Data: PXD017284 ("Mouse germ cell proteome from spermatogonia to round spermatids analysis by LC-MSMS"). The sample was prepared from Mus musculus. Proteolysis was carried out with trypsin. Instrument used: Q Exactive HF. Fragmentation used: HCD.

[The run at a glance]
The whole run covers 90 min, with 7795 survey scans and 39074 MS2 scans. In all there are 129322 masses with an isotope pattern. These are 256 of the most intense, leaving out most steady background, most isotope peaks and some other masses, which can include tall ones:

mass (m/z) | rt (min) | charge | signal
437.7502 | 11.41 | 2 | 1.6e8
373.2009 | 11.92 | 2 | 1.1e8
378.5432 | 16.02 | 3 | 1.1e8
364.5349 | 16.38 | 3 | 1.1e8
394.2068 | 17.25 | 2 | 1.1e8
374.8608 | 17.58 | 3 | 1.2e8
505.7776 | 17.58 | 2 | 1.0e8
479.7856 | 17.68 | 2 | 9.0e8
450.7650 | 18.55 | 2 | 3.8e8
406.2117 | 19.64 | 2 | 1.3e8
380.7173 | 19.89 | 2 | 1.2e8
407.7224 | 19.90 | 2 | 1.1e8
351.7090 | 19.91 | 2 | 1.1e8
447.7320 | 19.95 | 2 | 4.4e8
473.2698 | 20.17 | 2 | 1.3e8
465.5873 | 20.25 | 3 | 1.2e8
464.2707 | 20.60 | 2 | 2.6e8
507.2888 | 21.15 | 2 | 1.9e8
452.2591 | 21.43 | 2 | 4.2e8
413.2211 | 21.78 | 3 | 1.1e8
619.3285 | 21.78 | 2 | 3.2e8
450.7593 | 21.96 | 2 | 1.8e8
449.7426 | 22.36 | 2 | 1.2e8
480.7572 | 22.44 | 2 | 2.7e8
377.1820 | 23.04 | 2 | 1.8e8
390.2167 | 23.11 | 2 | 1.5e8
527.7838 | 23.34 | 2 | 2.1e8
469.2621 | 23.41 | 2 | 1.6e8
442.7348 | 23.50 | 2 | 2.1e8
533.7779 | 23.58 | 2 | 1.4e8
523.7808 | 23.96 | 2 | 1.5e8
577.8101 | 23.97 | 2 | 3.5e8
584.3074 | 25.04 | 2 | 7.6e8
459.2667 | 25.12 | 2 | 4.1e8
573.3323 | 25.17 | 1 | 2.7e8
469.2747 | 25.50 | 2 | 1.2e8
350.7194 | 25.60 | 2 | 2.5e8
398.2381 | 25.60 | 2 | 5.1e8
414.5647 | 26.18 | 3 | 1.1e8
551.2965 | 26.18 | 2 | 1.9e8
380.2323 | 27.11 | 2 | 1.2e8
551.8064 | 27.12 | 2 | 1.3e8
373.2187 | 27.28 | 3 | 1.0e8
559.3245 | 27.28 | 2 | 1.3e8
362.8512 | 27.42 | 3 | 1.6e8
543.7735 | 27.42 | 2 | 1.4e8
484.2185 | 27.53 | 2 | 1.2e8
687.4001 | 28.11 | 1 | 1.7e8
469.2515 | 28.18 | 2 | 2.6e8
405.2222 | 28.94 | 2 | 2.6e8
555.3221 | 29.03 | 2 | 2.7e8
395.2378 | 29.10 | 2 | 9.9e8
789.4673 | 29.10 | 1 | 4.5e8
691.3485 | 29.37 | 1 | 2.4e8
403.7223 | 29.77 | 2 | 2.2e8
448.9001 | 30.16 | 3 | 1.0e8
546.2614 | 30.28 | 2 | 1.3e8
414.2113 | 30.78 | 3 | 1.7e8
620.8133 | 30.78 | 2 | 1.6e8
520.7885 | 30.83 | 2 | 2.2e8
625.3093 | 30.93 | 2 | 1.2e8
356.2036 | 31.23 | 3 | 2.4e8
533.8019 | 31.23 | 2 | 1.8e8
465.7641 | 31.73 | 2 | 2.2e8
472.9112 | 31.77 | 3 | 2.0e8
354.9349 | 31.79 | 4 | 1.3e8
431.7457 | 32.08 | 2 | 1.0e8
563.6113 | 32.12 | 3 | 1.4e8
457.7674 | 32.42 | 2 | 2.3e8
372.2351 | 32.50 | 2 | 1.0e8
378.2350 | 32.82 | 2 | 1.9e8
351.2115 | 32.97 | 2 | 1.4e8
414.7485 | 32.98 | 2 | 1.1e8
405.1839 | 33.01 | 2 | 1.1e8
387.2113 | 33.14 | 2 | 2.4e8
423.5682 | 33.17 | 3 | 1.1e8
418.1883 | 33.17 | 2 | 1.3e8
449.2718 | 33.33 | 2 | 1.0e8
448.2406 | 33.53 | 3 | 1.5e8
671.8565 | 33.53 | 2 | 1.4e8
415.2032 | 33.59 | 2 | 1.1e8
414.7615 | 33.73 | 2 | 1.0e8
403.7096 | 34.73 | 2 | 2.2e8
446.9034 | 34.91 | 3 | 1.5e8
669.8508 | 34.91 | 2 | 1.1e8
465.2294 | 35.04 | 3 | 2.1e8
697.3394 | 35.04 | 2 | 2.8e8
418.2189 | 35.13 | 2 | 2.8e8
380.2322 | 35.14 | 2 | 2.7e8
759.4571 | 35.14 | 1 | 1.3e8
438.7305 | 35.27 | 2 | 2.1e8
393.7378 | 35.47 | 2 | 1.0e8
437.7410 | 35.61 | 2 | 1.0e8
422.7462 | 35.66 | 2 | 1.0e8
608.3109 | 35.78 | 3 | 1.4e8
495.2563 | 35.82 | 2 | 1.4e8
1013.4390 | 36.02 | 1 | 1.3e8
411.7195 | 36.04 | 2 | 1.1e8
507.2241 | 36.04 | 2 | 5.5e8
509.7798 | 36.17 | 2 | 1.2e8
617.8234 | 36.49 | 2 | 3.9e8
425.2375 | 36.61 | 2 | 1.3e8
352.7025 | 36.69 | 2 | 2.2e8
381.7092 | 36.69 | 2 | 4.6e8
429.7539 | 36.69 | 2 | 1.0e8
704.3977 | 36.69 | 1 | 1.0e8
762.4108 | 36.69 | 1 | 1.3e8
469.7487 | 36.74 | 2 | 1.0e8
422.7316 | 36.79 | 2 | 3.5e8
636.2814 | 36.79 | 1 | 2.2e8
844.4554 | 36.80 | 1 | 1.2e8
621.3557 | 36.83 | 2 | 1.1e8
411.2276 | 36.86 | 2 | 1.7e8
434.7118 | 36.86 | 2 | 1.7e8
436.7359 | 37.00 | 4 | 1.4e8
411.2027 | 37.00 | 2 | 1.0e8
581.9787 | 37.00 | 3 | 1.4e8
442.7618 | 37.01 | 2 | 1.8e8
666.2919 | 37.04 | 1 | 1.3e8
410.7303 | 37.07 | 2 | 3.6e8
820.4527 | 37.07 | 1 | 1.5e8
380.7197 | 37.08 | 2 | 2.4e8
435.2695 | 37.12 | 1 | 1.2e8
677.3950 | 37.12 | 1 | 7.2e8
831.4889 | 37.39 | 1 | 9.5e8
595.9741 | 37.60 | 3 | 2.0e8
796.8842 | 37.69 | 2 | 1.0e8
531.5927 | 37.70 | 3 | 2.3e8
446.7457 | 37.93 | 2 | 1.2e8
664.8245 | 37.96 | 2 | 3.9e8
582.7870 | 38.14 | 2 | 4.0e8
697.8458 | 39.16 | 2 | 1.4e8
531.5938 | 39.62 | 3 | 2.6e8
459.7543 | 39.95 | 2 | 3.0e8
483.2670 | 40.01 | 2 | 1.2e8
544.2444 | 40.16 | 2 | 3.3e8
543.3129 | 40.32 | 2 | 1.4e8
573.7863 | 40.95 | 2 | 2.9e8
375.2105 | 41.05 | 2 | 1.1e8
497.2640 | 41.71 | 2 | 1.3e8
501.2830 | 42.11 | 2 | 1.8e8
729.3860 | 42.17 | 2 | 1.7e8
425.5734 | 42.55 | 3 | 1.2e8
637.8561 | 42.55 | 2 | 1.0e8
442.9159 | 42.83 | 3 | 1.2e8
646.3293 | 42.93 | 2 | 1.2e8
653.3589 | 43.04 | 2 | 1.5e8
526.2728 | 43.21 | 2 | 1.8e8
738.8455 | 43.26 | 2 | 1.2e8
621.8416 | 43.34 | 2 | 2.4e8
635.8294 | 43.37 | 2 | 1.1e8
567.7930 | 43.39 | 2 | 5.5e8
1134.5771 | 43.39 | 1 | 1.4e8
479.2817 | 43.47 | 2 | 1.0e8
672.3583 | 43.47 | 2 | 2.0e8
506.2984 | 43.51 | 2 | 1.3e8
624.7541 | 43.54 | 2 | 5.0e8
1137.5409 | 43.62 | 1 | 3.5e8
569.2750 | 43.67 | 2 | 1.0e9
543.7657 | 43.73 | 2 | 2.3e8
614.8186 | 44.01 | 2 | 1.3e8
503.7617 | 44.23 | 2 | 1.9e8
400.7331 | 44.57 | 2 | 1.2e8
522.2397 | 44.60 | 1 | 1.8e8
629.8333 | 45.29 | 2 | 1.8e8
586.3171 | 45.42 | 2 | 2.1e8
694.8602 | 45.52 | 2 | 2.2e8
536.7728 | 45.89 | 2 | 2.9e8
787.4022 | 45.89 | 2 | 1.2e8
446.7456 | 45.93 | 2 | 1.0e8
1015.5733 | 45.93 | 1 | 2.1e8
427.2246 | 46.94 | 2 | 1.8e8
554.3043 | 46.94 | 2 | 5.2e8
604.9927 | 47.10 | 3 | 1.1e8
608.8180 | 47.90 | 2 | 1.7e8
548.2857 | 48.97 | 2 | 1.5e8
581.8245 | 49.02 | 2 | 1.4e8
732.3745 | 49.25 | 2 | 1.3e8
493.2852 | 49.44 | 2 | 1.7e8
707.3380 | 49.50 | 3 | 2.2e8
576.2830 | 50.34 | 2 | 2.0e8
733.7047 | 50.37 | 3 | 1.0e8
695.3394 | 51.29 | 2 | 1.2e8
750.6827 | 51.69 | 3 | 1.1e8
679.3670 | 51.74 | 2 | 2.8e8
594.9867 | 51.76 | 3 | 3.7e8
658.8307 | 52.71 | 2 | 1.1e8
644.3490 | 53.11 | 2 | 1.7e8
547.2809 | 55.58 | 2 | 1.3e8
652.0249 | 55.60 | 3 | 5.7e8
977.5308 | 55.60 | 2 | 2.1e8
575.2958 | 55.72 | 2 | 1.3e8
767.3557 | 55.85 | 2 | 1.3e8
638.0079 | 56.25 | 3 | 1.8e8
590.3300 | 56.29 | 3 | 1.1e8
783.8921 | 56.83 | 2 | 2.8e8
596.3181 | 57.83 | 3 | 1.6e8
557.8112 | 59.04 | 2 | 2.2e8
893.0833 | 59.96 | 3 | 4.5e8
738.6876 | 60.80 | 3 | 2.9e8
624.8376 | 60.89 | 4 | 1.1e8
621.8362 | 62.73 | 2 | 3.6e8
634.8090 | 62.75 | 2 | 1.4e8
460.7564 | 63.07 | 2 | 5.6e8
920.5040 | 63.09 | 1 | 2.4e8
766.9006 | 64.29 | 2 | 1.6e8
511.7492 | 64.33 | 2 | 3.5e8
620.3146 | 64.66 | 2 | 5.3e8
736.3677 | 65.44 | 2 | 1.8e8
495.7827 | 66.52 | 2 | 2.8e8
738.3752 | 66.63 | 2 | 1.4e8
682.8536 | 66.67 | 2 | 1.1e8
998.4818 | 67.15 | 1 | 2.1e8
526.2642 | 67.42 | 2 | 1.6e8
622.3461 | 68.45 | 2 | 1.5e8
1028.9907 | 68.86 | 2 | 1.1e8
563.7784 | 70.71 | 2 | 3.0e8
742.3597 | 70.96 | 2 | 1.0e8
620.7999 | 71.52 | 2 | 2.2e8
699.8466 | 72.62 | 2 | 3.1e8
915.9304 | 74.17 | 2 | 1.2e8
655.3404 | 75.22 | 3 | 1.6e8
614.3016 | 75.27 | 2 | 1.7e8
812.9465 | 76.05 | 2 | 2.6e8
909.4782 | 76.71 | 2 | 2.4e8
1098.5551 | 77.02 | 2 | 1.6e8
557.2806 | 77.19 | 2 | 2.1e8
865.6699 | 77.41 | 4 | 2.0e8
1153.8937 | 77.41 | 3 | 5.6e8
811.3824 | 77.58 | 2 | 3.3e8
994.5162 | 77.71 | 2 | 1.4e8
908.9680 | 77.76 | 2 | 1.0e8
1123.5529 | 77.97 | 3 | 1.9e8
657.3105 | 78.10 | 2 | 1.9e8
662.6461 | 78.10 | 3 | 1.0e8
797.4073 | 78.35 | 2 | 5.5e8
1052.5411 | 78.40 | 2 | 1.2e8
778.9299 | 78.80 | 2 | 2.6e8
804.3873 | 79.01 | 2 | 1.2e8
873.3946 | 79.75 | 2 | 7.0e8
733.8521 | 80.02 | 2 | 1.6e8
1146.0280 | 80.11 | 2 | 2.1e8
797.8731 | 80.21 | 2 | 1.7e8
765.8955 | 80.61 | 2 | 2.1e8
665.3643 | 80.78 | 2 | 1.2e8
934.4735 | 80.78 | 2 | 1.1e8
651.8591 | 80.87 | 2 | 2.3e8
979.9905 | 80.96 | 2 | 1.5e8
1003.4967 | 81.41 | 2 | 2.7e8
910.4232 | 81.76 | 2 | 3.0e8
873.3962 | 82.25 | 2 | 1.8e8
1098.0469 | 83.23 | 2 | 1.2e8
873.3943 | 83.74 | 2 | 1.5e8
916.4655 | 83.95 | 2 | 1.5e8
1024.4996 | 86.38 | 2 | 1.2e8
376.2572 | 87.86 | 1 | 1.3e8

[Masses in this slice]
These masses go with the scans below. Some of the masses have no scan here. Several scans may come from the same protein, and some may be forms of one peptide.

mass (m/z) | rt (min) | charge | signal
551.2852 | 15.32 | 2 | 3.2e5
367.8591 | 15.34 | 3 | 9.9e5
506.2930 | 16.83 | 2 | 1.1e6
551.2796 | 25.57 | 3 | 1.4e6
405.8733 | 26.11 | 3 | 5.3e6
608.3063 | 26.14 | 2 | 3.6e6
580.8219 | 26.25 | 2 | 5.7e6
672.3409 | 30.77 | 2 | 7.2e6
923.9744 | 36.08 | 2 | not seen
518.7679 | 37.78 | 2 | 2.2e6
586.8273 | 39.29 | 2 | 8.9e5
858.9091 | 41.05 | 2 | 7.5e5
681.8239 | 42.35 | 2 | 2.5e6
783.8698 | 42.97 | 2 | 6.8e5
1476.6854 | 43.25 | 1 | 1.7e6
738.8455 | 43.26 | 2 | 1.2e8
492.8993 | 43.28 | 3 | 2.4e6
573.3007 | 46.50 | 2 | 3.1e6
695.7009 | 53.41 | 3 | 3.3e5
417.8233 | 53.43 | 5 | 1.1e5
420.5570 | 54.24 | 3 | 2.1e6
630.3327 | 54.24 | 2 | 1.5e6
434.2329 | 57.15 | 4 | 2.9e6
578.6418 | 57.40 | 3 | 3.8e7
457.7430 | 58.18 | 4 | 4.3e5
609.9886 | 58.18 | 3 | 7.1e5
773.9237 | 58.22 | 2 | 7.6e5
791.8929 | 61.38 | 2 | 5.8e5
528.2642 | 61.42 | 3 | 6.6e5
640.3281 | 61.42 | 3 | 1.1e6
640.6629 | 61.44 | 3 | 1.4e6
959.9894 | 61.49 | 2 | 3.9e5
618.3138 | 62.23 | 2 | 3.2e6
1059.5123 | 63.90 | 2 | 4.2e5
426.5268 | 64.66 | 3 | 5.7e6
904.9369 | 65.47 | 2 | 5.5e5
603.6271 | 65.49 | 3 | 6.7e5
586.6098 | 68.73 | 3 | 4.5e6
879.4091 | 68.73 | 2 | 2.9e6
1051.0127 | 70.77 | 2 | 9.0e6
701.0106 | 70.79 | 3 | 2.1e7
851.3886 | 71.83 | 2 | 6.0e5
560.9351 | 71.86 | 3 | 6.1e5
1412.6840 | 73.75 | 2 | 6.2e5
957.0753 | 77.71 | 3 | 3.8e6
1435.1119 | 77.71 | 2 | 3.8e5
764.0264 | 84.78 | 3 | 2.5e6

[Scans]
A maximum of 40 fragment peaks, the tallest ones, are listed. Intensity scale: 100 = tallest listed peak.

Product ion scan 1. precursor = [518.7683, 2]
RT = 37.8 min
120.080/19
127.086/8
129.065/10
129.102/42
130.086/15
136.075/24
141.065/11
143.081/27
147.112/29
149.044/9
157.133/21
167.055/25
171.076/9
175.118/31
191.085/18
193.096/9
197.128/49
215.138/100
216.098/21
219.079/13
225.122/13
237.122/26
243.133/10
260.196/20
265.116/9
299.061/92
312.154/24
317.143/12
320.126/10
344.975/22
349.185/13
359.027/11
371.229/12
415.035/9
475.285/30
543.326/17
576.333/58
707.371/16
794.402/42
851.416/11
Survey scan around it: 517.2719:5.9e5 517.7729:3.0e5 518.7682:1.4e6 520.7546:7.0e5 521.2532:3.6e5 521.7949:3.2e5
What it could be:
  ELSMTSQLK | 0.99
Protein: CST complex subunit STN1 (Stn1, Q8K2X3)
What each peak is: 147.112 y1, 260.196 y2, 475.285 y4, 576.333 y5, 707.371 y6, 794.402 y7, 243.133 b2, 129.102 y1-H2O, 130.086 y1-NH3, 371.229 y3-NH3, 225.122 b2-H2O, 312.154 b3-H2O, 215.138 a2, 317.143 int. TSQ, 320.126 int. SMT

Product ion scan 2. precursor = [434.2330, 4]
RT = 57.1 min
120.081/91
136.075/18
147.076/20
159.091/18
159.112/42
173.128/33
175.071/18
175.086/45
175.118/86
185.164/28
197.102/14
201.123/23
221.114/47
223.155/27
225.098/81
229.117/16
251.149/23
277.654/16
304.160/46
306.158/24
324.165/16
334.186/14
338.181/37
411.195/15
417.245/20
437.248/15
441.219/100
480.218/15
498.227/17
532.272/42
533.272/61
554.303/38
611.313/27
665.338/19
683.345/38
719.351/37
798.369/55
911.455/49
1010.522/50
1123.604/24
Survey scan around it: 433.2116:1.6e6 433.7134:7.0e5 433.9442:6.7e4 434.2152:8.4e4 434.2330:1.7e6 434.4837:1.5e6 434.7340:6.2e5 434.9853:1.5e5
What it could be:
  LSSVSHIVLDEIHER | 0.99
Protein: ATP-dependent DNA/RNA helicase DHX36 (Dhx36, Q8VHK9)
What each peak is: 175.118 y1, 304.160 y2, 441.219 y3, 221.114 y3++, 554.303 y4, 277.654 y4++, 683.345 y5, 798.369 y6, 911.455 y7, 1010.522 y8, 1123.604 y9, 201.123 b2, 611.313 b6, 306.158 b6++, 665.338 y5-H2O, 173.128 a2, 147.076 int. SS-CO, 175.071 int. SS, 197.102 int. SH-CO, 223.155 int. HI-CO, 225.098 int. SH, 229.117 int. LD, 251.149 int. HI, 324.165 int. VSH, 338.181 int. SHI, 411.195 int. SVSH, 437.248 int. VSHI

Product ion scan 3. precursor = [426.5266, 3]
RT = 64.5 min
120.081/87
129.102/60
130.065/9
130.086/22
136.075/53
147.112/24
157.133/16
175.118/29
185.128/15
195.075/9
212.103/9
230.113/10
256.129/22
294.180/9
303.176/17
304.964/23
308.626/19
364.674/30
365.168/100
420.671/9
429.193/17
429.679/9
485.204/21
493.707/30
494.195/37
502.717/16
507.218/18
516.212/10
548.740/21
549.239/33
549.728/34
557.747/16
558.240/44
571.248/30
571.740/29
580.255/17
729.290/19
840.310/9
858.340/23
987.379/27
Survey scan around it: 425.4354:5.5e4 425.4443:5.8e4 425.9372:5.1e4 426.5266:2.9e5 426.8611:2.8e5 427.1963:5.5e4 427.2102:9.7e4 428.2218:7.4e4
What it could be: no reliable match

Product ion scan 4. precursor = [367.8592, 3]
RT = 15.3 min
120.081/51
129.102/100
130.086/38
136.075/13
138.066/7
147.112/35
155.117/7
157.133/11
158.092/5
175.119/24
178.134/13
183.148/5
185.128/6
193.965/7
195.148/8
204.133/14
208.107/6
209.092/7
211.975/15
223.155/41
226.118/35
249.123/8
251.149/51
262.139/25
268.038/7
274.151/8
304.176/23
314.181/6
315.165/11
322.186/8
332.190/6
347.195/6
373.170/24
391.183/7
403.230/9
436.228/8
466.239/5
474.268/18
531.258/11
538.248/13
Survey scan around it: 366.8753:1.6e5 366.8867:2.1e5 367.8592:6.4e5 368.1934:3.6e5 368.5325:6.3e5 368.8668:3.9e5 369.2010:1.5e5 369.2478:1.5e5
What it could be:
  HLANKFEDK | 0.99
Protein: Protein disulfide-isomerase A3 (Pdia3, P27773)
What each peak is: 147.112 y1, 262.139 y2, 391.183 y3, 538.248 y4, 251.149 b2, 322.186 b3, 436.228 b4, 129.102 y1-H2O, 130.086 y1-NH3, 373.170 y3-H2O, 304.176 b3-H2O, 274.151 b5-NH3++, 347.195 b6-H2O++, 223.155 a2, 157.133 int. LA-CO, 185.128 int. LA, 314.181 int. ANK, 120.081 immonium F

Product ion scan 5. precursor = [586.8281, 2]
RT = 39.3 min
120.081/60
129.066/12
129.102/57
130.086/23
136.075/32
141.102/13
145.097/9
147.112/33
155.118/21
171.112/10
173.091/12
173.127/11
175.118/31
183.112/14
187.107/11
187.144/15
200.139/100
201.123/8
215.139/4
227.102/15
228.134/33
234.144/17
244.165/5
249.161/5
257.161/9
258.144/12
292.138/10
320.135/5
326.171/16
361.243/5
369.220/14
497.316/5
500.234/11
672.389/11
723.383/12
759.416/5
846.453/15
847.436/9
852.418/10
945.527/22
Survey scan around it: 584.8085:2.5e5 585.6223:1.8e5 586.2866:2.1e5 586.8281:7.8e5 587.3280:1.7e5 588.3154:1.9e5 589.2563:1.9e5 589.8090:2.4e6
What it could be:
  NIVSSPEVISK | 0.99
Protein: Cullin-9 (Cul9, Q80TT8)
What each peak is: 147.112 y1, 234.144 y2, 672.389 y6, 759.416 y7, 846.453 y8, 945.527 y9, 228.134 b2, 129.102 y1-H2O, 130.086 y1-NH3, 200.139 a2, 326.171 int. PEV

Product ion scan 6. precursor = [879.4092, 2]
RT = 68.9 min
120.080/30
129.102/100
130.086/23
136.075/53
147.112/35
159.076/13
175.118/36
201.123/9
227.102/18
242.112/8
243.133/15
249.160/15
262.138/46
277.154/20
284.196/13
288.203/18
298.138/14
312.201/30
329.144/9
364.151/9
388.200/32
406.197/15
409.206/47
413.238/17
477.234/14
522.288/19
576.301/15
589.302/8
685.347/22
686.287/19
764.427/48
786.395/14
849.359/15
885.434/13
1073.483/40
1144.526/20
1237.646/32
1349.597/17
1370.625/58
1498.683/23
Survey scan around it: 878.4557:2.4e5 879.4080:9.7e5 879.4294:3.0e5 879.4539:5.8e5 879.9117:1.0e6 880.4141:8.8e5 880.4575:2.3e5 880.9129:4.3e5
What it could be:
  KMGAPEAGMAEYLFDK | 0.99
Protein: Ferritin heavy chain (Fth1, P09528)
What each peak is: 147.112 y1, 262.138 y2, 409.206 y3, 522.288 y4, 885.434 y7, 1144.526 y10, 1370.625 y12, 1498.683 y14, 388.200 b4, 1073.483 b11, 129.102 y1-H2O, 130.086 y1-NH3, 227.102 int. PE, 249.160 int. YL-CO, 277.154 int. YL, 298.138 int. APE, 364.151 int. AEY, 406.197 int. EYL, 477.234 int. AEYL, 120.080 immonium F, 136.075 immonium Y

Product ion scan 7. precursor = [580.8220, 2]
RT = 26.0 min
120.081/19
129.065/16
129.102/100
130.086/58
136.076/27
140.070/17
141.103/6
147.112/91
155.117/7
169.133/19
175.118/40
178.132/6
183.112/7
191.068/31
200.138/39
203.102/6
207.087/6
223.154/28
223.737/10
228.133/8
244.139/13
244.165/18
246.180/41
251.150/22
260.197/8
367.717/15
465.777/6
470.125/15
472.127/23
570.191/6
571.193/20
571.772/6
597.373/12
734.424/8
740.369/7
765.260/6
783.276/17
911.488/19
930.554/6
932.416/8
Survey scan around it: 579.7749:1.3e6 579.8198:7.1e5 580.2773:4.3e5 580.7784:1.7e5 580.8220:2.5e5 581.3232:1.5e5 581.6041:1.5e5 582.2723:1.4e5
What it could be: unassigned

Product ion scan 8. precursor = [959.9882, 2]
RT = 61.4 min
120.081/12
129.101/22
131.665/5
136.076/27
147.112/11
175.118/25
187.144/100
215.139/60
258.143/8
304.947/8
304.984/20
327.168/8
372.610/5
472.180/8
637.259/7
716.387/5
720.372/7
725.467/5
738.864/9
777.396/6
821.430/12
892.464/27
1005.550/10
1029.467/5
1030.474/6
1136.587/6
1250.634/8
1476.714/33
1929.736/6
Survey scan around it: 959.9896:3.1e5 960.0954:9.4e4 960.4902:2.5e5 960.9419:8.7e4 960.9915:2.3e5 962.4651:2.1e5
What it could be:
  TLIDPENMLATTNKTEK | 0.99
Protein: Serine/threonine-protein phosphatase 4 regulatory subunit 3B (Ppp4r3b, Q922R5)
What each peak is: 147.112 y1, 720.372 y6, 821.430 y7, 892.464 y8, 1005.550 y9, 1136.587 y10, 1250.634 y11, 1476.714 y13, 738.864 y13++, 215.139 b2, 129.101 y1-H2O, 258.143 y2-H2O, 187.144 a2, 472.180 int. PENM

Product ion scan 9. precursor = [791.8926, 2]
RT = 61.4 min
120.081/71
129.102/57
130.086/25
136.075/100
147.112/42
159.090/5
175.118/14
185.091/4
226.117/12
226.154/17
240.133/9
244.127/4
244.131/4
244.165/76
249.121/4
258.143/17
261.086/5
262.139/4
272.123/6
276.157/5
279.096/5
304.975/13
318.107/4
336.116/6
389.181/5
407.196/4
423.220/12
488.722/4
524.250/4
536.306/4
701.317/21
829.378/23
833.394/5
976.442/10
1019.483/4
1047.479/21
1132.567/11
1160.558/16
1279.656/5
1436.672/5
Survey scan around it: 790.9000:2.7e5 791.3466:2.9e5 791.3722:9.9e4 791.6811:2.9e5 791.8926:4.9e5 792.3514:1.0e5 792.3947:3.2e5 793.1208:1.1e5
What it could be:
  RESAAADAGFALFEK | 0.99
Protein: RNA-binding protein 5 (Rbm5, Q91YE7)
What each peak is: 147.112 y1, 276.157 y2, 423.220 y3, 536.306 y4, 701.317 b7, 829.378 b9, 976.442 b10, 488.722 b10++, 1047.479 b11, 524.250 b11++, 1160.558 b12, 1436.672 b14, 129.102 y1-H2O, 130.086 y1-NH3, 258.143 y2-H2O, 1019.483 a11, 1132.567 a12, 120.081 immonium F

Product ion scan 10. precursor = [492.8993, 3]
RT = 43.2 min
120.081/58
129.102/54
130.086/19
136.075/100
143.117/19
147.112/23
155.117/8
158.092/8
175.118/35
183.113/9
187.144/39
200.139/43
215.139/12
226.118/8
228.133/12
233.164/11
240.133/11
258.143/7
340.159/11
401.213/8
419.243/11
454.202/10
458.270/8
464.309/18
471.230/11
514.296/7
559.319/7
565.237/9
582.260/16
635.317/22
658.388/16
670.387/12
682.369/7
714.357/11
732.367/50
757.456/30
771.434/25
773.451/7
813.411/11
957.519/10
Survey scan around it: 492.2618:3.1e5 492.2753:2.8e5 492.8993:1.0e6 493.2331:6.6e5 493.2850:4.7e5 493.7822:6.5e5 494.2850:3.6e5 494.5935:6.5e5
What it could be:
  NPQNQYPSELMR | 0.99
Protein: DNA replication licensing factor MCM7 (Mcm7, Q61881)
What each peak is: 175.118 y1, 419.243 y3, 635.317 y5, 732.367 y6, 340.159 b3, 454.202 b4, 582.260 b5, 158.092 y1-NH3, 714.357 y6-H2O, 565.237 b5-NH3, 136.075 immonium Y

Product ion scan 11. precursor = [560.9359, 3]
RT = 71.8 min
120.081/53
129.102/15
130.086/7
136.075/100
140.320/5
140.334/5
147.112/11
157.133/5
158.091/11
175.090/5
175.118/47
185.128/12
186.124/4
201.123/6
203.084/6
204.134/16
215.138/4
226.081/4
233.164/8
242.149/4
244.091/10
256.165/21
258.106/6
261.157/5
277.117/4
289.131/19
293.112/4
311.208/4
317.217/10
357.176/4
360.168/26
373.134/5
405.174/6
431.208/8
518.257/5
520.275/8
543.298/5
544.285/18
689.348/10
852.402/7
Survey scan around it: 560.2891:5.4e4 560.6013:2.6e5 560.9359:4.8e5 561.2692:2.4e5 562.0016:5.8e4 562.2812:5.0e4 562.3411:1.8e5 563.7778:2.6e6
What it could be:
  FLQEFYYENELGK isolated at M+1 | 0.99
Protein: DNA replication licensing factor MCM7 (Mcm7, Q61881)
What each peak is: 147.112 y1, 204.134 y2, 317.217 y3, 689.348 y6, 852.402 y7, 261.157 b2, 518.257 b4, 129.102 y1-H2O, 130.086 y1-NH3, 186.124 y2-H2O, 233.164 a2, 226.081 int. EN-H2O, 242.149 int. LQ, 244.091 int. EN, 258.106 int. QE, 277.117 int. EF, 293.112 int. YE, 357.176 int. NEL, 373.134 int. ENE, 405.174 int. QEF, 120.081 immonium F, 136.075 immonium Y

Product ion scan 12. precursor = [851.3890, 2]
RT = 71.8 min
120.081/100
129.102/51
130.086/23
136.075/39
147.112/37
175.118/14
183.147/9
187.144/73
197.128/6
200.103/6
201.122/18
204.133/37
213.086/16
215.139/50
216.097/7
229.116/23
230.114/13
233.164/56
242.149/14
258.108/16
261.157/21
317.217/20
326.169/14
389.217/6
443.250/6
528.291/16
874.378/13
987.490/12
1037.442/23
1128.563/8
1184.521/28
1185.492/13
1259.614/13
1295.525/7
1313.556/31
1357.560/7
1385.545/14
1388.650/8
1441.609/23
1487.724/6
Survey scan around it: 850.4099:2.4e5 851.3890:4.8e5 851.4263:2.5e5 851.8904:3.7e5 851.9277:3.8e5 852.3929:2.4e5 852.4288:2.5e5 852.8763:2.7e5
What it could be:
  FLQEFYYENELGK, carrying a sodium ion in place of a proton (+21.982 Da) at an undetermined site | 0.90
Protein: DNA replication licensing factor MCM7 (Mcm7, Q61881)
What each peak is: 147.112 y1, 204.133 y2, 317.217 y3, 874.378 y7, 1037.442 y8, 1184.521 y9, 1313.556 y10, 1441.609 y11, 261.157 b2, 389.217 b3, 1385.545 b10, 129.102 y1-H2O, 130.086 y1-NH3, 1295.525 y10-H2O, 233.164 a2, 1357.560 a10, 230.114 int. QE-CO, 242.149 int. LQ, 258.108 int. QE, 120.081 immonium F, 136.075 immonium Y

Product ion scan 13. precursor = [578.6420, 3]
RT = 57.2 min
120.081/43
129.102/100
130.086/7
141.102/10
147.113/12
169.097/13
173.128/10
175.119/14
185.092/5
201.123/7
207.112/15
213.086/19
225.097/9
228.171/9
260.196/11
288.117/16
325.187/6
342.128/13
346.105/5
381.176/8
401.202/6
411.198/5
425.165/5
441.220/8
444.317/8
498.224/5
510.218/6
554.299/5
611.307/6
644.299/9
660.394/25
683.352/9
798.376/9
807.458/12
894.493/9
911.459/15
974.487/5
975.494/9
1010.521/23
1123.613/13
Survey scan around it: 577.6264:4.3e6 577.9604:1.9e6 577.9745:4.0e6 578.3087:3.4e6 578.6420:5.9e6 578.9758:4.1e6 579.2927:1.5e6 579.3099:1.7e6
Same neutral mass as scan 2, in a different charge state and at about the same time. The peaks in common include that scan's y1, y3, y4, y5, y6, y7, y8 and y9.
What it could be:
  LSSVSHIVLDEIHER | 0.99
Protein: ATP-dependent DNA/RNA helicase DHX36 (Dhx36, Q8VHK9)
What each peak is: 175.119 y1, 441.220 y3, 554.299 y4, 683.352 y5, 798.376 y6, 911.459 y7, 1010.521 y8, 1123.613 y9, 201.123 b2, 611.307 b6, 173.128 a2, 411.198 int. SVSH

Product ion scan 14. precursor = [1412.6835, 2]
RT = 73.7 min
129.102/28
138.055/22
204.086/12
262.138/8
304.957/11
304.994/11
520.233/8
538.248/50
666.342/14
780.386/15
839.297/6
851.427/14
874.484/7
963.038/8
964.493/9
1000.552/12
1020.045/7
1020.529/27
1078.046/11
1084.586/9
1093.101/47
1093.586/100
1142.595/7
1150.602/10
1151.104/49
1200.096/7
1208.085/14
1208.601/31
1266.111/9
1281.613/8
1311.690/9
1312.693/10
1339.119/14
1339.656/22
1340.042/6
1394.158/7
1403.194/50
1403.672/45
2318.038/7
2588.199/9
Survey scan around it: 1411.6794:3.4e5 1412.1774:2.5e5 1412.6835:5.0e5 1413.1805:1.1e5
What it could be:
  EYDDN(+0.98)GEGITIFRPLHLANKFEDK isolated at M+2 | 0.90
Protein: Protein disulfide-isomerase A3 (Pdia3, P27773)
What each peak is: 262.138 y2, 538.248 y4, 666.342 y5, 780.386 y6, 851.427 y7, 964.493 y8, 1311.690 y11, 1093.101 y19++, 1150.602 y20++, 129.102 y1-H2O, 520.233 y4-H2O, 963.038 y16-NH3++, 1084.586 y19-NH3++, 1208.085 b21-NH3++, 1403.194 parent-NH3++, 1151.104 y20++ isotope, 1312.693 y11 isotope

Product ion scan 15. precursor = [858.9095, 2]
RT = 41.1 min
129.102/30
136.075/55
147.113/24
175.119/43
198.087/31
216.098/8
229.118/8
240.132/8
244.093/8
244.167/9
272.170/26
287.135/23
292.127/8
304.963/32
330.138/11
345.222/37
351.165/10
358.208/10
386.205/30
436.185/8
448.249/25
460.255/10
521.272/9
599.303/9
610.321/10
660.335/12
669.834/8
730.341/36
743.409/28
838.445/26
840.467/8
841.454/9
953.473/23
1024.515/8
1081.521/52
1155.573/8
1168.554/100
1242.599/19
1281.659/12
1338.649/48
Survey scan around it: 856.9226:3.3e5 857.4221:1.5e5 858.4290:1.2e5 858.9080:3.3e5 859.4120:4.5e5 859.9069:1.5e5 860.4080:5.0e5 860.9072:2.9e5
What it could be:
  GSAYGLSGADSYKDAVR | 0.99
Protein: RNA-binding protein 5 (Rbm5, Q91YE7)
What each peak is: 175.119 y1, 345.222 y3, 460.255 y4, 838.445 y7, 953.473 y8, 1024.515 y9, 1081.521 y10, 1168.554 y11, 1281.659 y12, 1338.649 y13, 669.834 y13++, 216.098 b3, 436.185 b5, 198.087 b3-H2O, 244.093 int. GAD, 136.075 immonium Y

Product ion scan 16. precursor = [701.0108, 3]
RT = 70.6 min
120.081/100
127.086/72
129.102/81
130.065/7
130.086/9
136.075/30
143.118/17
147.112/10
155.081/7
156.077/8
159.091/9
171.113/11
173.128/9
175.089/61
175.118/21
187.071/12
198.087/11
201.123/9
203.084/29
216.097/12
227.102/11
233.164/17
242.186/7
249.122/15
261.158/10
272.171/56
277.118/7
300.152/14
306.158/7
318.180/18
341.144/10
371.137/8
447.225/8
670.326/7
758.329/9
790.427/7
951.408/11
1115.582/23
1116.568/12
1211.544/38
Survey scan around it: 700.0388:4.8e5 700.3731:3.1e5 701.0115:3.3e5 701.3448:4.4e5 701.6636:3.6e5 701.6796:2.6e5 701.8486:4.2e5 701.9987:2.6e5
What it could be:
  AMEGIFIKPGADLSTGHDEL | 0.90
Protein: Stromal cell-derived factor 2-like protein 1 (Sdf2l1, Q9ESP1)
What each peak is: 758.329 y7, 1211.544 y12, 670.326 y13++, 203.084 b2, 1115.582 b11, 371.137 b4-H2O, 175.089 a2, 300.152 int. EGI, 318.180 int. GIF, 341.144 int. PGAD, 447.225 int. EGIF, 120.081 immonium F

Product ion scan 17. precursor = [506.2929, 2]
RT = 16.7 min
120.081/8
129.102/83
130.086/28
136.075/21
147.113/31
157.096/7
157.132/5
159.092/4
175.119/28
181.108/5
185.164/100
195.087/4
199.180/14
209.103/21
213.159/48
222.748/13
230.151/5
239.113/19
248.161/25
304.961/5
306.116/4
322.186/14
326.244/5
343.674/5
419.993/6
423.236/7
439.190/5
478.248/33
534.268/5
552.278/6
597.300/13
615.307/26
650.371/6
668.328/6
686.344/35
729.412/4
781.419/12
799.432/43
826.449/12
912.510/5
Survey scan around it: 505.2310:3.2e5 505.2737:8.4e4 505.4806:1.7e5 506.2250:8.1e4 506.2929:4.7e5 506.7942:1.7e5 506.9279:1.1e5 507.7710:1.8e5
What it could be:
  VIIAHTETK | 0.99
Protein: Disco-interacting protein 2 homolog A (Dip2a, Q8BWT5)
What each peak is: 147.113 y1, 248.161 y2, 478.248 y4, 615.307 y5, 686.344 y6, 343.674 y6++, 799.432 y7, 912.510 y8, 213.159 b2, 326.244 b3, 129.102 y1-H2O, 130.086 y1-NH3, 230.151 y2-H2O, 597.300 y5-H2O, 668.328 y6-H2O, 781.419 y7-H2O, 185.164 a2, 181.108 int. AH-CO, 209.103 int. AH, 239.113 int. HT, 322.186 int. IAH, 423.236 int. IAHT, 439.190 int. AHTE

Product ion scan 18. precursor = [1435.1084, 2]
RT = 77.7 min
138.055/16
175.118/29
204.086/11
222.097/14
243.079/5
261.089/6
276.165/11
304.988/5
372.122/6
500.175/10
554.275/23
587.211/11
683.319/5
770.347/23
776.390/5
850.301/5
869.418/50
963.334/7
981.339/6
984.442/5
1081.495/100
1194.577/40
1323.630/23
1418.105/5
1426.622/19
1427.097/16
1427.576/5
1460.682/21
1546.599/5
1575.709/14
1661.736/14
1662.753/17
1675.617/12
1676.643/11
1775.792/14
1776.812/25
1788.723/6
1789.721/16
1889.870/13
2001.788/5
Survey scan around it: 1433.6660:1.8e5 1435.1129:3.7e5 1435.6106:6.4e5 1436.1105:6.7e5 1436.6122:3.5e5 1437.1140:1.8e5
What it could be:
  EMEQSMNMLNSNHELPDVSEFMTR | 0.99
Protein: Endoplasmic reticulum membrane protein complex subunit 7 (Emc7, Q9EP72)
What each peak is: 175.118 y1, 276.165 y2, 554.275 y4, 683.319 y5, 770.347 y6, 869.418 y7, 984.442 y8, 1081.495 y9, 1194.577 y10, 1323.630 y11, 1460.682 y12, 1661.736 y14, 1775.792 y15, 261.089 b2, 850.301 b7, 981.339 b8, 1546.599 b13, 1788.723 b15, 243.079 b2-H2O, 372.122 b3-H2O, 500.175 b4-H2O, 587.211 b5-H2O, 963.334 b8-H2O, 1662.753 y14 isotope

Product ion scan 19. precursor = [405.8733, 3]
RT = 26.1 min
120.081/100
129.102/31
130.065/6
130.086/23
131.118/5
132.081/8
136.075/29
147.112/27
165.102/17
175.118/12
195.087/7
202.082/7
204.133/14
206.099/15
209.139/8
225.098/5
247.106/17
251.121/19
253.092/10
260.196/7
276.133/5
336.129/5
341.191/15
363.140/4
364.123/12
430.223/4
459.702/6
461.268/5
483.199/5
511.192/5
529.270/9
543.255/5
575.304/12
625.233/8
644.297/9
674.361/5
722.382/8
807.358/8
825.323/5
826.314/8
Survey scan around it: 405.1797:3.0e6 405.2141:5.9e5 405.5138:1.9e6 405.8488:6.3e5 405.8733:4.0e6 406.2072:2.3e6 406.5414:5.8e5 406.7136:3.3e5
What it could be:
  IQDHFNSNIK | 0.99
Protein: ATP-dependent RNA helicase DDX25 (Ddx25, Q9QY15)
What each peak is: 147.112 y1, 260.196 y2, 461.268 y4, 722.382 y6, 430.223 y7++, 129.102 y1-H2O, 130.086 y1-NH3, 543.255 y9-NH3++, 120.081 immonium F

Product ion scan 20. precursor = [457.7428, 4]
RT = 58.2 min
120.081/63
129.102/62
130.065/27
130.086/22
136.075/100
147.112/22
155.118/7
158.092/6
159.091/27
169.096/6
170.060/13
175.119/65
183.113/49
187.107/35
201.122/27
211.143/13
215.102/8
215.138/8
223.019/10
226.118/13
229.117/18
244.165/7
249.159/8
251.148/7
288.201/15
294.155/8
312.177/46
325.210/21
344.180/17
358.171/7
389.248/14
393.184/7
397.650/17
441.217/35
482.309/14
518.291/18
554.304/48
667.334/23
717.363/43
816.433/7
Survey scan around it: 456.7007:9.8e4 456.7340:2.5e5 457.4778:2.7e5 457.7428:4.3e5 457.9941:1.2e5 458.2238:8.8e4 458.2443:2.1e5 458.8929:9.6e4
What it could be:
  EVVNKDVLDVYIEHR | 0.99
Protein: DNA replication licensing factor MCM7 (Mcm7, Q61881)
What each peak is: 175.119 y1, 312.177 y2, 441.217 y3, 554.304 y4, 717.363 y5, 816.433 y6, 229.117 b2, 158.092 y1-NH3, 667.334 b6-H2O, 201.122 a2, 187.107 int. DV-CO, 215.102 int. DV, 358.171 int. NKD, 136.075 immonium Y

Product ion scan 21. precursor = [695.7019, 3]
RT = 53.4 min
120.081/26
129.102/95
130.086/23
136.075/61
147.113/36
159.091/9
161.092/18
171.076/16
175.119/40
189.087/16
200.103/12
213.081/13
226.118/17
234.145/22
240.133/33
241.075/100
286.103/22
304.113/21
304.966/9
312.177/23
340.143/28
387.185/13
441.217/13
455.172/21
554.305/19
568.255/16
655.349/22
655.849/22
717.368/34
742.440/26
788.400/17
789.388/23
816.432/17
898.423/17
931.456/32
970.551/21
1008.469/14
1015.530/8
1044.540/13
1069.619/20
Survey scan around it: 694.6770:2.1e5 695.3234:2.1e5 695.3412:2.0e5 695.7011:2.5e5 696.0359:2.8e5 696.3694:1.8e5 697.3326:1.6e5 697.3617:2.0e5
Compared with scan 20, the neutral mass is about 257.14 Da heavier. Shared peaks include scan 20's y1, y2, y3, y4, y5 and y6.
What it could be:
  EKEVVNKDVLDVYIEHR | 0.99
Protein: DNA replication licensing factor MCM7 (Mcm7, Q61881)
What each peak is: 175.119 y1, 312.177 y2, 441.217 y3, 554.305 y4, 717.368 y5, 816.432 y6, 931.456 y7, 1044.540 y8, 387.185 b3, 240.133 b2-H2O, 136.075 immonium Y

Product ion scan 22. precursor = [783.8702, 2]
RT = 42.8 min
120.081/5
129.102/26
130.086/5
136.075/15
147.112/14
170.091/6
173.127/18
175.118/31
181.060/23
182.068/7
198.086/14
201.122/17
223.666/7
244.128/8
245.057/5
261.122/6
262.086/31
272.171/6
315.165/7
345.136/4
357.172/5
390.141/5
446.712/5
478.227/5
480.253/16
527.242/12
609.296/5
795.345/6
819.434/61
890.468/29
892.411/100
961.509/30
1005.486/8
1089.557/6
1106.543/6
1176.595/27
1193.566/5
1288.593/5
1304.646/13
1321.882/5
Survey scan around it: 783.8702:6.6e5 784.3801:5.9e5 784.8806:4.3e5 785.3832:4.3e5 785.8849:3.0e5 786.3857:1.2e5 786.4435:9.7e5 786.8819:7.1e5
What it could be:
  NM(+15.99)QSQAAPLEGTFR isolated at M+1 | 0.99
Protein: Peroxisomal ATPase PEX1 (Pex1, Q5BL07)
What each peak is: 175.118 y1, 480.253 y4, 609.296 y5, 819.434 y7, 890.468 y8, 961.509 y9, 1089.557 y10, 1176.595 y11, 1304.646 y12, 262.086 b2, 390.141 b3, 198.086 b2-CH4SO, 245.057 b2-NH3, 120.081 immonium F

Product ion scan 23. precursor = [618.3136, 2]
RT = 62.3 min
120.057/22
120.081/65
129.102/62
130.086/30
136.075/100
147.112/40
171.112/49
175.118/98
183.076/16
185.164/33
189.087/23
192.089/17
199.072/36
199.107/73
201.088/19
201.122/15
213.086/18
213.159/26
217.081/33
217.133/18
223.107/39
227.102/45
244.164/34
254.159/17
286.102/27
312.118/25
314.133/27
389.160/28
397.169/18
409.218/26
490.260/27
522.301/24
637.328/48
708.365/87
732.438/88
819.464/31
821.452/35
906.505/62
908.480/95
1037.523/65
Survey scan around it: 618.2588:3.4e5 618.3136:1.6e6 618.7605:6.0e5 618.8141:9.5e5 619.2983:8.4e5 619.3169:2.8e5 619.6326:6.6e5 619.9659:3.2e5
What it could be:
  TPESLAFLSDR | 0.99
Protein: Meiosis inhibitor protein 1 (Mei1, Q9D4I2)
What each peak is: 175.118 y1, 490.260 y4, 637.328 y5, 708.365 y6, 821.452 y7, 908.480 y8, 1037.523 y9, 199.107 b2, 397.169 b4-H2O, 171.112 a2, 189.087 int. ES-CO, 199.072 int. ES-H2O, 201.122 int. SL, 217.081 int. ES, 227.102 int. PE, 314.133 int. PES, 120.081 immonium F

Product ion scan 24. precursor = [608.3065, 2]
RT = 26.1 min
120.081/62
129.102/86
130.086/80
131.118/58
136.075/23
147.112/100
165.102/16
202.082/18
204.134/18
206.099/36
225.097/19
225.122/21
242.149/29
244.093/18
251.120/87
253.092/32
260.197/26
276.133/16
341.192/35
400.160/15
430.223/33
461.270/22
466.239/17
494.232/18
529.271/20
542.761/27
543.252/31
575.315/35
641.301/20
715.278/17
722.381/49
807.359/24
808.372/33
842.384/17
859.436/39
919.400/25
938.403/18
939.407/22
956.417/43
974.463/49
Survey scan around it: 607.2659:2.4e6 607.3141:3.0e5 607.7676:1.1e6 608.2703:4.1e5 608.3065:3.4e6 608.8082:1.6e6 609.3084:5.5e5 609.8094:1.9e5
Same neutral mass as scan 19, in a different charge state and at about the same time. The peaks in common include that scan's y1, y2, y4, y6 and y7++.
What it could be:
  IQDHFNSNIK | 0.99
Protein: ATP-dependent RNA helicase DDX25 (Ddx25, Q9QY15)
What each peak is: 147.112 y1, 260.197 y2, 461.270 y4, 575.315 y5, 722.381 y6, 859.436 y7, 430.223 y7++, 974.463 y8, 242.149 b2, 494.232 b4, 641.301 b5, 842.384 b7, 956.417 b8, 129.102 y1-H2O, 130.086 y1-NH3, 542.761 y9-H2O++, 543.252 y9-NH3++, 225.122 b2-NH3, 938.403 b8-H2O, 466.239 a4, 202.082 int. NS, 225.097 int. DH-CO, 244.093 int. QD, 253.092 int. DH, 400.160 int. DHF, 120.081 immonium F

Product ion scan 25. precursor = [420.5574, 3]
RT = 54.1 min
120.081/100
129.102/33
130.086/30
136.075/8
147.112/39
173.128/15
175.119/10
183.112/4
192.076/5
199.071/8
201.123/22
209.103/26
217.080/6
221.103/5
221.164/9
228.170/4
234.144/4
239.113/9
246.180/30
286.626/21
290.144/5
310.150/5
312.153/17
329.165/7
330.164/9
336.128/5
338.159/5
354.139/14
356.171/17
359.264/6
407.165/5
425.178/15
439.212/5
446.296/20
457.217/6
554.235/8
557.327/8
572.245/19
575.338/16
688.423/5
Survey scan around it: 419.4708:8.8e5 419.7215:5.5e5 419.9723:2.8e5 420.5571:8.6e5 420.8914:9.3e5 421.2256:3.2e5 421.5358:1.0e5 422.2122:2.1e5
What it could be:
  FAHTN(+0.98)IESLVK | 0.99
Protein: Protein disulfide-isomerase A3 (Pdia3, P27773)
What each peak is: 147.112 y1, 246.180 y2, 359.264 y3, 446.296 y4, 575.338 y5, 688.423 y6, 356.171 b3, 457.217 b4, 572.245 b5, 286.626 b5++, 129.102 y1-H2O, 130.086 y1-NH3, 228.170 y2-H2O, 557.327 y5-H2O, 338.159 b3-H2O, 439.212 b4-H2O, 554.235 b5-H2O, 173.128 int. SL-CO, 183.112 int. SL-H2O, 199.071 int. TN(+0.98)-H2O, 201.123 int. SL, 209.103 int. AH, 217.080 int. TN(+0.98), 221.103 int. HT-H2O, 239.113 int. HT, 310.150 int. AHT, 312.153 int. TN(+0.98)I-H2O, 330.164 int. TN(+0.98)I, 336.128 int. HTN(+0.98)-H2O, 354.139 int. HTN(+0.98), 425.178 int. AHTN(+0.98), 120.081 immonium F

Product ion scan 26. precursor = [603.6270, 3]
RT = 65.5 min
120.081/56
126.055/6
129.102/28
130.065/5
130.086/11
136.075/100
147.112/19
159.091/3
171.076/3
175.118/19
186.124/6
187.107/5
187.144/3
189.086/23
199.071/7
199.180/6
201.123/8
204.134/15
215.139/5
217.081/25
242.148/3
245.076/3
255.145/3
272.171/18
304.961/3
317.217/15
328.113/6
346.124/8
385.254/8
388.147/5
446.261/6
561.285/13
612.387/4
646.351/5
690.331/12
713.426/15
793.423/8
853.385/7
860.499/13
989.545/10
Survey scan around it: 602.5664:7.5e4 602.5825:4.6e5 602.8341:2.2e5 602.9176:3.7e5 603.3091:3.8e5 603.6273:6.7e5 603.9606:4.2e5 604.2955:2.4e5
Relative to scan 12, the neutral mass is about 107.10 Da heavier. Recurring here: scan 12's y1, y2 and y3.
What it could be:
  KFLQEFYYEN(+0.98)ELGK | 0.99
Protein: DNA replication licensing factor MCM7 (Mcm7, Q61881)
What each peak is: 147.112 y1, 204.134 y2, 317.217 y3, 446.261 y4, 561.285 y5, 690.331 y6, 853.385 y7, 646.351 b5, 793.423 b6, 129.102 y1-H2O, 130.086 y1-NH3, 187.107 y2-NH3, 186.124 b3-H2O++, 217.081 int. EN(+0.98)-CO, 242.148 int. LQ, 245.076 int. EN(+0.98), 120.081 immonium F, 136.075 immonium Y

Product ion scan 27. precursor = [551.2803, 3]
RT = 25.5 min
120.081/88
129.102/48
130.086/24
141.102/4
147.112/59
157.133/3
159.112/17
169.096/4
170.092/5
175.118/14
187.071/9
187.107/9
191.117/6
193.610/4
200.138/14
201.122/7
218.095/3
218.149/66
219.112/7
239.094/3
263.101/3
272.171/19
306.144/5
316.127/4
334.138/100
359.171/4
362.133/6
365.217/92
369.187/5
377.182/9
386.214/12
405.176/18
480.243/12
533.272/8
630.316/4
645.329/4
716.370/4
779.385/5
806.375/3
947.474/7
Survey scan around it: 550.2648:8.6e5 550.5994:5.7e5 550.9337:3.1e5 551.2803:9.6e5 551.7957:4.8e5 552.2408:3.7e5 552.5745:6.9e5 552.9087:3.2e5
What it could be:
  SVVSQTTPASSNVASSK isolated at M+2 | 0.40
  none of these | 0.60
Protein: Serine/threonine-protein phosphatase 4 regulatory subunit 3B (Ppp4r3b, Q922R5), if the peptide is right
What each peak is: 147.112 y1, 779.385 y8, 947.474 y10, 187.107 b2, 129.102 y1-H2O, 130.086 y1-NH3, 630.316 y13-H2O++, 169.096 b2-H2O, 159.112 a2

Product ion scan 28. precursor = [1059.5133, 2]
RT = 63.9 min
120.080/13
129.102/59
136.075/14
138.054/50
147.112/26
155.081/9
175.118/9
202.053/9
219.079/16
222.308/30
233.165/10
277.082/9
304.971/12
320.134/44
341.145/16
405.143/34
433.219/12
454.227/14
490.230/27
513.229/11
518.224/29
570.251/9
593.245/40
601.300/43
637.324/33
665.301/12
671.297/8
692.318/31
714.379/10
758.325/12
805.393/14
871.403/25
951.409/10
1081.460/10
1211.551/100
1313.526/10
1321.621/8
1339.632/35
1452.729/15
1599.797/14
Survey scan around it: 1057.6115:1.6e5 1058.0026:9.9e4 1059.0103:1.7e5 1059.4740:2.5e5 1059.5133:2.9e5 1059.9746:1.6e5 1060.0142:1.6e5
What it could be:
  AM(+15.99)EGIFIKPGADLSTGHDEL isolated at M+1 | 0.99
Protein: Stromal cell-derived factor 2-like protein 1 (Sdf2l1, Q9ESP1)
What each peak is: 513.229 y4, 570.251 y5, 671.297 y6, 758.325 y7, 1211.551 y12, 1452.729 y14, 1599.797 y15, 219.079 b2, 405.143 b4, 518.224 b5, 665.301 b6, 155.081 b2-CH4SO, 341.145 b4-CH4SO, 454.227 b5-CH4SO, 601.300 b6-CH4SO, 714.379 b7-CH4SO, 490.230 a5, 120.080 immonium F

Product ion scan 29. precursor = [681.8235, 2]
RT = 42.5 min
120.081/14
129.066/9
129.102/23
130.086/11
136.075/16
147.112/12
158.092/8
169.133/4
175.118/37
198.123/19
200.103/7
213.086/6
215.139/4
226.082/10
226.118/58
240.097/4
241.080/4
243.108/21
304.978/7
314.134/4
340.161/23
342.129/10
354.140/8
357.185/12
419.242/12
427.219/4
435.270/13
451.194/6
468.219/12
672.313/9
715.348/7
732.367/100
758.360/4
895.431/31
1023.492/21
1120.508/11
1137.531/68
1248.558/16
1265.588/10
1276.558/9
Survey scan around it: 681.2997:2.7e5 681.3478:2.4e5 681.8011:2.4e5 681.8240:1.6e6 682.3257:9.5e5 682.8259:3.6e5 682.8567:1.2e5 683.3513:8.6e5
Against scan 10, the neutral mass is about 114.04 Da lighter. The peaks in common include that scan's y1, y3 and y6. Moved by the same mass: that scan's b3 to 226.118 (b2 here), b4 to 340.161 (b3 here), b5 to 468.219 (b4 here).
What it could be:
  PQNQYPSELMR | 0.99
Protein: DNA replication licensing factor MCM7 (Mcm7, Q61881)
What each peak is: 175.118 y1, 419.242 y3, 732.367 y6, 895.431 y7, 1023.492 y8, 1137.531 y9, 1265.588 y10, 226.118 b2, 340.161 b3, 468.219 b4, 158.092 y1-NH3, 715.348 y6-NH3, 1120.508 y9-NH3, 1248.558 y10-NH3, 451.194 b4-NH3, 198.123 a2, 243.108 int. QN, 314.134 int. PSE, 427.219 int. PSEL, 136.075 immonium Y

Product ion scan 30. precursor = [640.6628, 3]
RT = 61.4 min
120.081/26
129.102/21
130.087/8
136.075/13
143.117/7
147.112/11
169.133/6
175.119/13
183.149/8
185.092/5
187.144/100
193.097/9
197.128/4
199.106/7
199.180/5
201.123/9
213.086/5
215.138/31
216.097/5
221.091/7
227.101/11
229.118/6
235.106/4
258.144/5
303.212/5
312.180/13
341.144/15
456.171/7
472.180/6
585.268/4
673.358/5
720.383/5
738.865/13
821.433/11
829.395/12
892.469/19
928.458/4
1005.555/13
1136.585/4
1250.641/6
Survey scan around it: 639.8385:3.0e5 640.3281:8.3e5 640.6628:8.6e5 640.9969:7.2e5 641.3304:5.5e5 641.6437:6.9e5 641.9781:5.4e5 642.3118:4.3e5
What it could be:
  TLIDPENMLATTNKTEK isolated at M+1 | 0.99
Protein: Serine/threonine-protein phosphatase 4 regulatory subunit 3B (Ppp4r3b, Q922R5)
What each peak is: 147.112 y1, 720.383 y6, 821.433 y7, 892.469 y8, 1005.555 y9, 1136.585 y10, 1250.641 y11, 738.865 y13++, 215.138 b2, 129.102 y1-H2O, 130.087 y1-NH3, 258.144 y2-H2O, 197.128 b2-H2O, 187.144 a2, 185.092 int. DP-CO, 199.106 int. PE-CO, 201.123 int. ID-CO, 213.086 int. DP, 216.097 int. TN, 227.101 int. PE, 229.118 int. ID, 341.144 int. PEN, 456.171 int. DPEN, 585.268 int. PENML

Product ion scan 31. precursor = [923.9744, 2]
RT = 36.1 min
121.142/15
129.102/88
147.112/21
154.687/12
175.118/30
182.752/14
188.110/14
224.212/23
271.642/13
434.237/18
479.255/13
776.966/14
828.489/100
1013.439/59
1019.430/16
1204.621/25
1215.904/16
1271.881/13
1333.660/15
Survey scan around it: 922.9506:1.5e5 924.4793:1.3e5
What it could be:
  KLSNAESSSDPAILSTAR | 0.90
Protein: CST complex subunit STN1 (Stn1, Q8K2X3)
What each peak is: 175.118 y1, 434.237 y4, 828.489 y8, 1204.621 y12, 1333.660 y13

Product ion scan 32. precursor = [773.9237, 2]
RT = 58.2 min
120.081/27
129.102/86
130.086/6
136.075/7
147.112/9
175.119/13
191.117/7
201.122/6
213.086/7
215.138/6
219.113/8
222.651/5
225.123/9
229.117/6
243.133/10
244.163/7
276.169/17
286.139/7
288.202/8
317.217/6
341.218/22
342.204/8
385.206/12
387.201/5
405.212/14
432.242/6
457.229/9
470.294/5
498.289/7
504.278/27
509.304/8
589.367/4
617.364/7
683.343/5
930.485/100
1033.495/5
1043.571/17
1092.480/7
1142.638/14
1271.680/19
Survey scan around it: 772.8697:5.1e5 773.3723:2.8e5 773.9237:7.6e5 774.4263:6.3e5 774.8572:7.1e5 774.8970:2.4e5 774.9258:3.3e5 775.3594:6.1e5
What it could be:
  FKEVIPITDSELR | 0.99
Protein: Serine/threonine-protein phosphatase 4 regulatory subunit 3B (Ppp4r3b, Q922R5)
What each peak is: 175.119 y1, 288.202 y2, 930.485 y8, 1142.638 y10, 1271.680 y11, 276.169 b2, 405.212 b3, 504.278 b4, 617.364 b5, 1043.571 b9, 457.229 y8-NH3++, 387.201 b3-H2O, 589.367 a5, 201.122 int. EV-CO, 215.138 int. IT, 225.123 int. EL-H2O, 229.117 int. EV, 243.133 int. EL, 470.294 int. KEVI, 120.081 immonium F

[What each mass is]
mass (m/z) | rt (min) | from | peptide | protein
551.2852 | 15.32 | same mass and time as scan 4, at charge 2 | HLANKFEDK | Pdia3
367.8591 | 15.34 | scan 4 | HLANKFEDK | Pdia3
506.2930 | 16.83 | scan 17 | VIIAHTETK | Dip2a
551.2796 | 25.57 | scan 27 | SVVSQTTPASSNVASSK isolated at M+2 (only a guess) | Ppp4r3b, if the peptide is right
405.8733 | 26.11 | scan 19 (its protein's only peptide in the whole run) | IQDHFNSNIK | Ddx25 (rests on one peptide)
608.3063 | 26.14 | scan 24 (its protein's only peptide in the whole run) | IQDHFNSNIK | Ddx25 (rests on one peptide)
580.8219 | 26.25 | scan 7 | unknown | -
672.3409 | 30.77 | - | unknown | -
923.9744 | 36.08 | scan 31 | KLSNAESSSDPAILSTAR | Stn1
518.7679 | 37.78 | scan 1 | ELSMTSQLK | Stn1
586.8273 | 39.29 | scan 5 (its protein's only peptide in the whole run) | NIVSSPEVISK | Cul9 (rests on one peptide)
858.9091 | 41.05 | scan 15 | GSAYGLSGADSYKDAVR | Rbm5
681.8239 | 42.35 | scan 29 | PQNQYPSELMR | Mcm7
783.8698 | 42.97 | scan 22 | NM(+15.99)QSQAAPLEGTFR isolated at M+1 | Pex1
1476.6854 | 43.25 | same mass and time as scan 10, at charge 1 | NPQNQYPSELMR | Mcm7
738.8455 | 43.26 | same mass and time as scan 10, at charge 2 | NPQNQYPSELMR | Mcm7
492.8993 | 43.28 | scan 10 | NPQNQYPSELMR | Mcm7
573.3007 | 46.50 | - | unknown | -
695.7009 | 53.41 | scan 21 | EKEVVNKDVLDVYIEHR | Mcm7
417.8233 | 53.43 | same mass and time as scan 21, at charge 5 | EKEVVNKDVLDVYIEHR | Mcm7
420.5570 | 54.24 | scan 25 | FAHTN(+0.98)IESLVK | Pdia3
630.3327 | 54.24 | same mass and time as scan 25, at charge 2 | FAHTN(+0.98)IESLVK | Pdia3
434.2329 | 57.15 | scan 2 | LSSVSHIVLDEIHER | Dhx36
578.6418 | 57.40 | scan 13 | LSSVSHIVLDEIHER | Dhx36
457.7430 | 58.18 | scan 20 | EVVNKDVLDVYIEHR | Mcm7
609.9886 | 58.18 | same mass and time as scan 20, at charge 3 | EVVNKDVLDVYIEHR | Mcm7
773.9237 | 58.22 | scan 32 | FKEVIPITDSELR | Ppp4r3b
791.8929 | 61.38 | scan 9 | RESAAADAGFALFEK | Rbm5
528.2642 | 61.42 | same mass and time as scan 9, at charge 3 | RESAAADAGFALFEK | Rbm5
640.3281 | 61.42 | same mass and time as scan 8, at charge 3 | TLIDPENMLATTNKTEK | Ppp4r3b
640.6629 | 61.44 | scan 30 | TLIDPENMLATTNKTEK isolated at M+1 | Ppp4r3b
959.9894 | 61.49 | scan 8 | TLIDPENMLATTNKTEK | Ppp4r3b
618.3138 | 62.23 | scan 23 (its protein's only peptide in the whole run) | TPESLAFLSDR | Mei1 (rests on one peptide)
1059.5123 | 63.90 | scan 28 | AM(+15.99)EGIFIKPGADLSTGHDEL isolated at M+1 | Sdf2l1
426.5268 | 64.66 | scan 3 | unknown | -
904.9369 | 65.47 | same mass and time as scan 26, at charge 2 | KFLQEFYYEN(+0.98)ELGK | Mcm7
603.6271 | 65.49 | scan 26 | KFLQEFYYEN(+0.98)ELGK | Mcm7
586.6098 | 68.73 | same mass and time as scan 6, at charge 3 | KMGAPEAGMAEYLFDK | Fth1
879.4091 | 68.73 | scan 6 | KMGAPEAGMAEYLFDK | Fth1
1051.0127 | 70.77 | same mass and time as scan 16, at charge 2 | AMEGIFIKPGADLSTGHDEL | Sdf2l1
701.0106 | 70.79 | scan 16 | AMEGIFIKPGADLSTGHDEL | Sdf2l1
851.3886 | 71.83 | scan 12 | FLQEFYYENELGK, carrying a sodium ion in place of a proton (+21.982 Da) at an undetermined site | Mcm7
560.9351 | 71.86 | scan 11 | FLQEFYYENELGK isolated at M+1 | Mcm7
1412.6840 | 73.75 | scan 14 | EYDDN(+0.98)GEGITIFRPLHLANKFEDK isolated at M+2 | Pdia3
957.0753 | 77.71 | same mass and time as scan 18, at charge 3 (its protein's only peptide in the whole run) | EMEQSMNMLNSNHELPDVSEFMTR | Emc7 (rests on one peptide)
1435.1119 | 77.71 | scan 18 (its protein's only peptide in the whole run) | EMEQSMNMLNSNHELPDVSEFMTR | Emc7 (rests on one peptide)
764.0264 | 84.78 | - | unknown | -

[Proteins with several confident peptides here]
- Scans 1 and 31: 2 peptides of CST complex subunit STN1 (Stn1, Q8K2X3). These scans cover residues 98-124 of its 378 residues.
- Scans 4, 14 and 25: 3 peptides of Protein disulfide-isomerase A3 (Pdia3, P27773). These scans cover residues 184-218 of its 505 residues.
- Scans 8, 30 and 32: 2 peptides of Serine/threonine-protein phosphatase 4 regulatory subunit 3B (Ppp4r3b, Q922R5). These scans cover residues 248-260 and 443-459 of its 820 residues. Scan 27 may belong here too.
- Scans 9 and 15: 2 peptides of RNA-binding protein 5 (Rbm5, Q91YE7). These scans cover residues 574-588 and 788-804 of its 815 residues.
- Scans 10, 11, 12, 20, 21, 26 and 29: 6 peptides of DNA replication licensing factor MCM7 (Mcm7, Q61881). These scans cover residues 15-28, 90-106 and 121-132 of its 719 residues.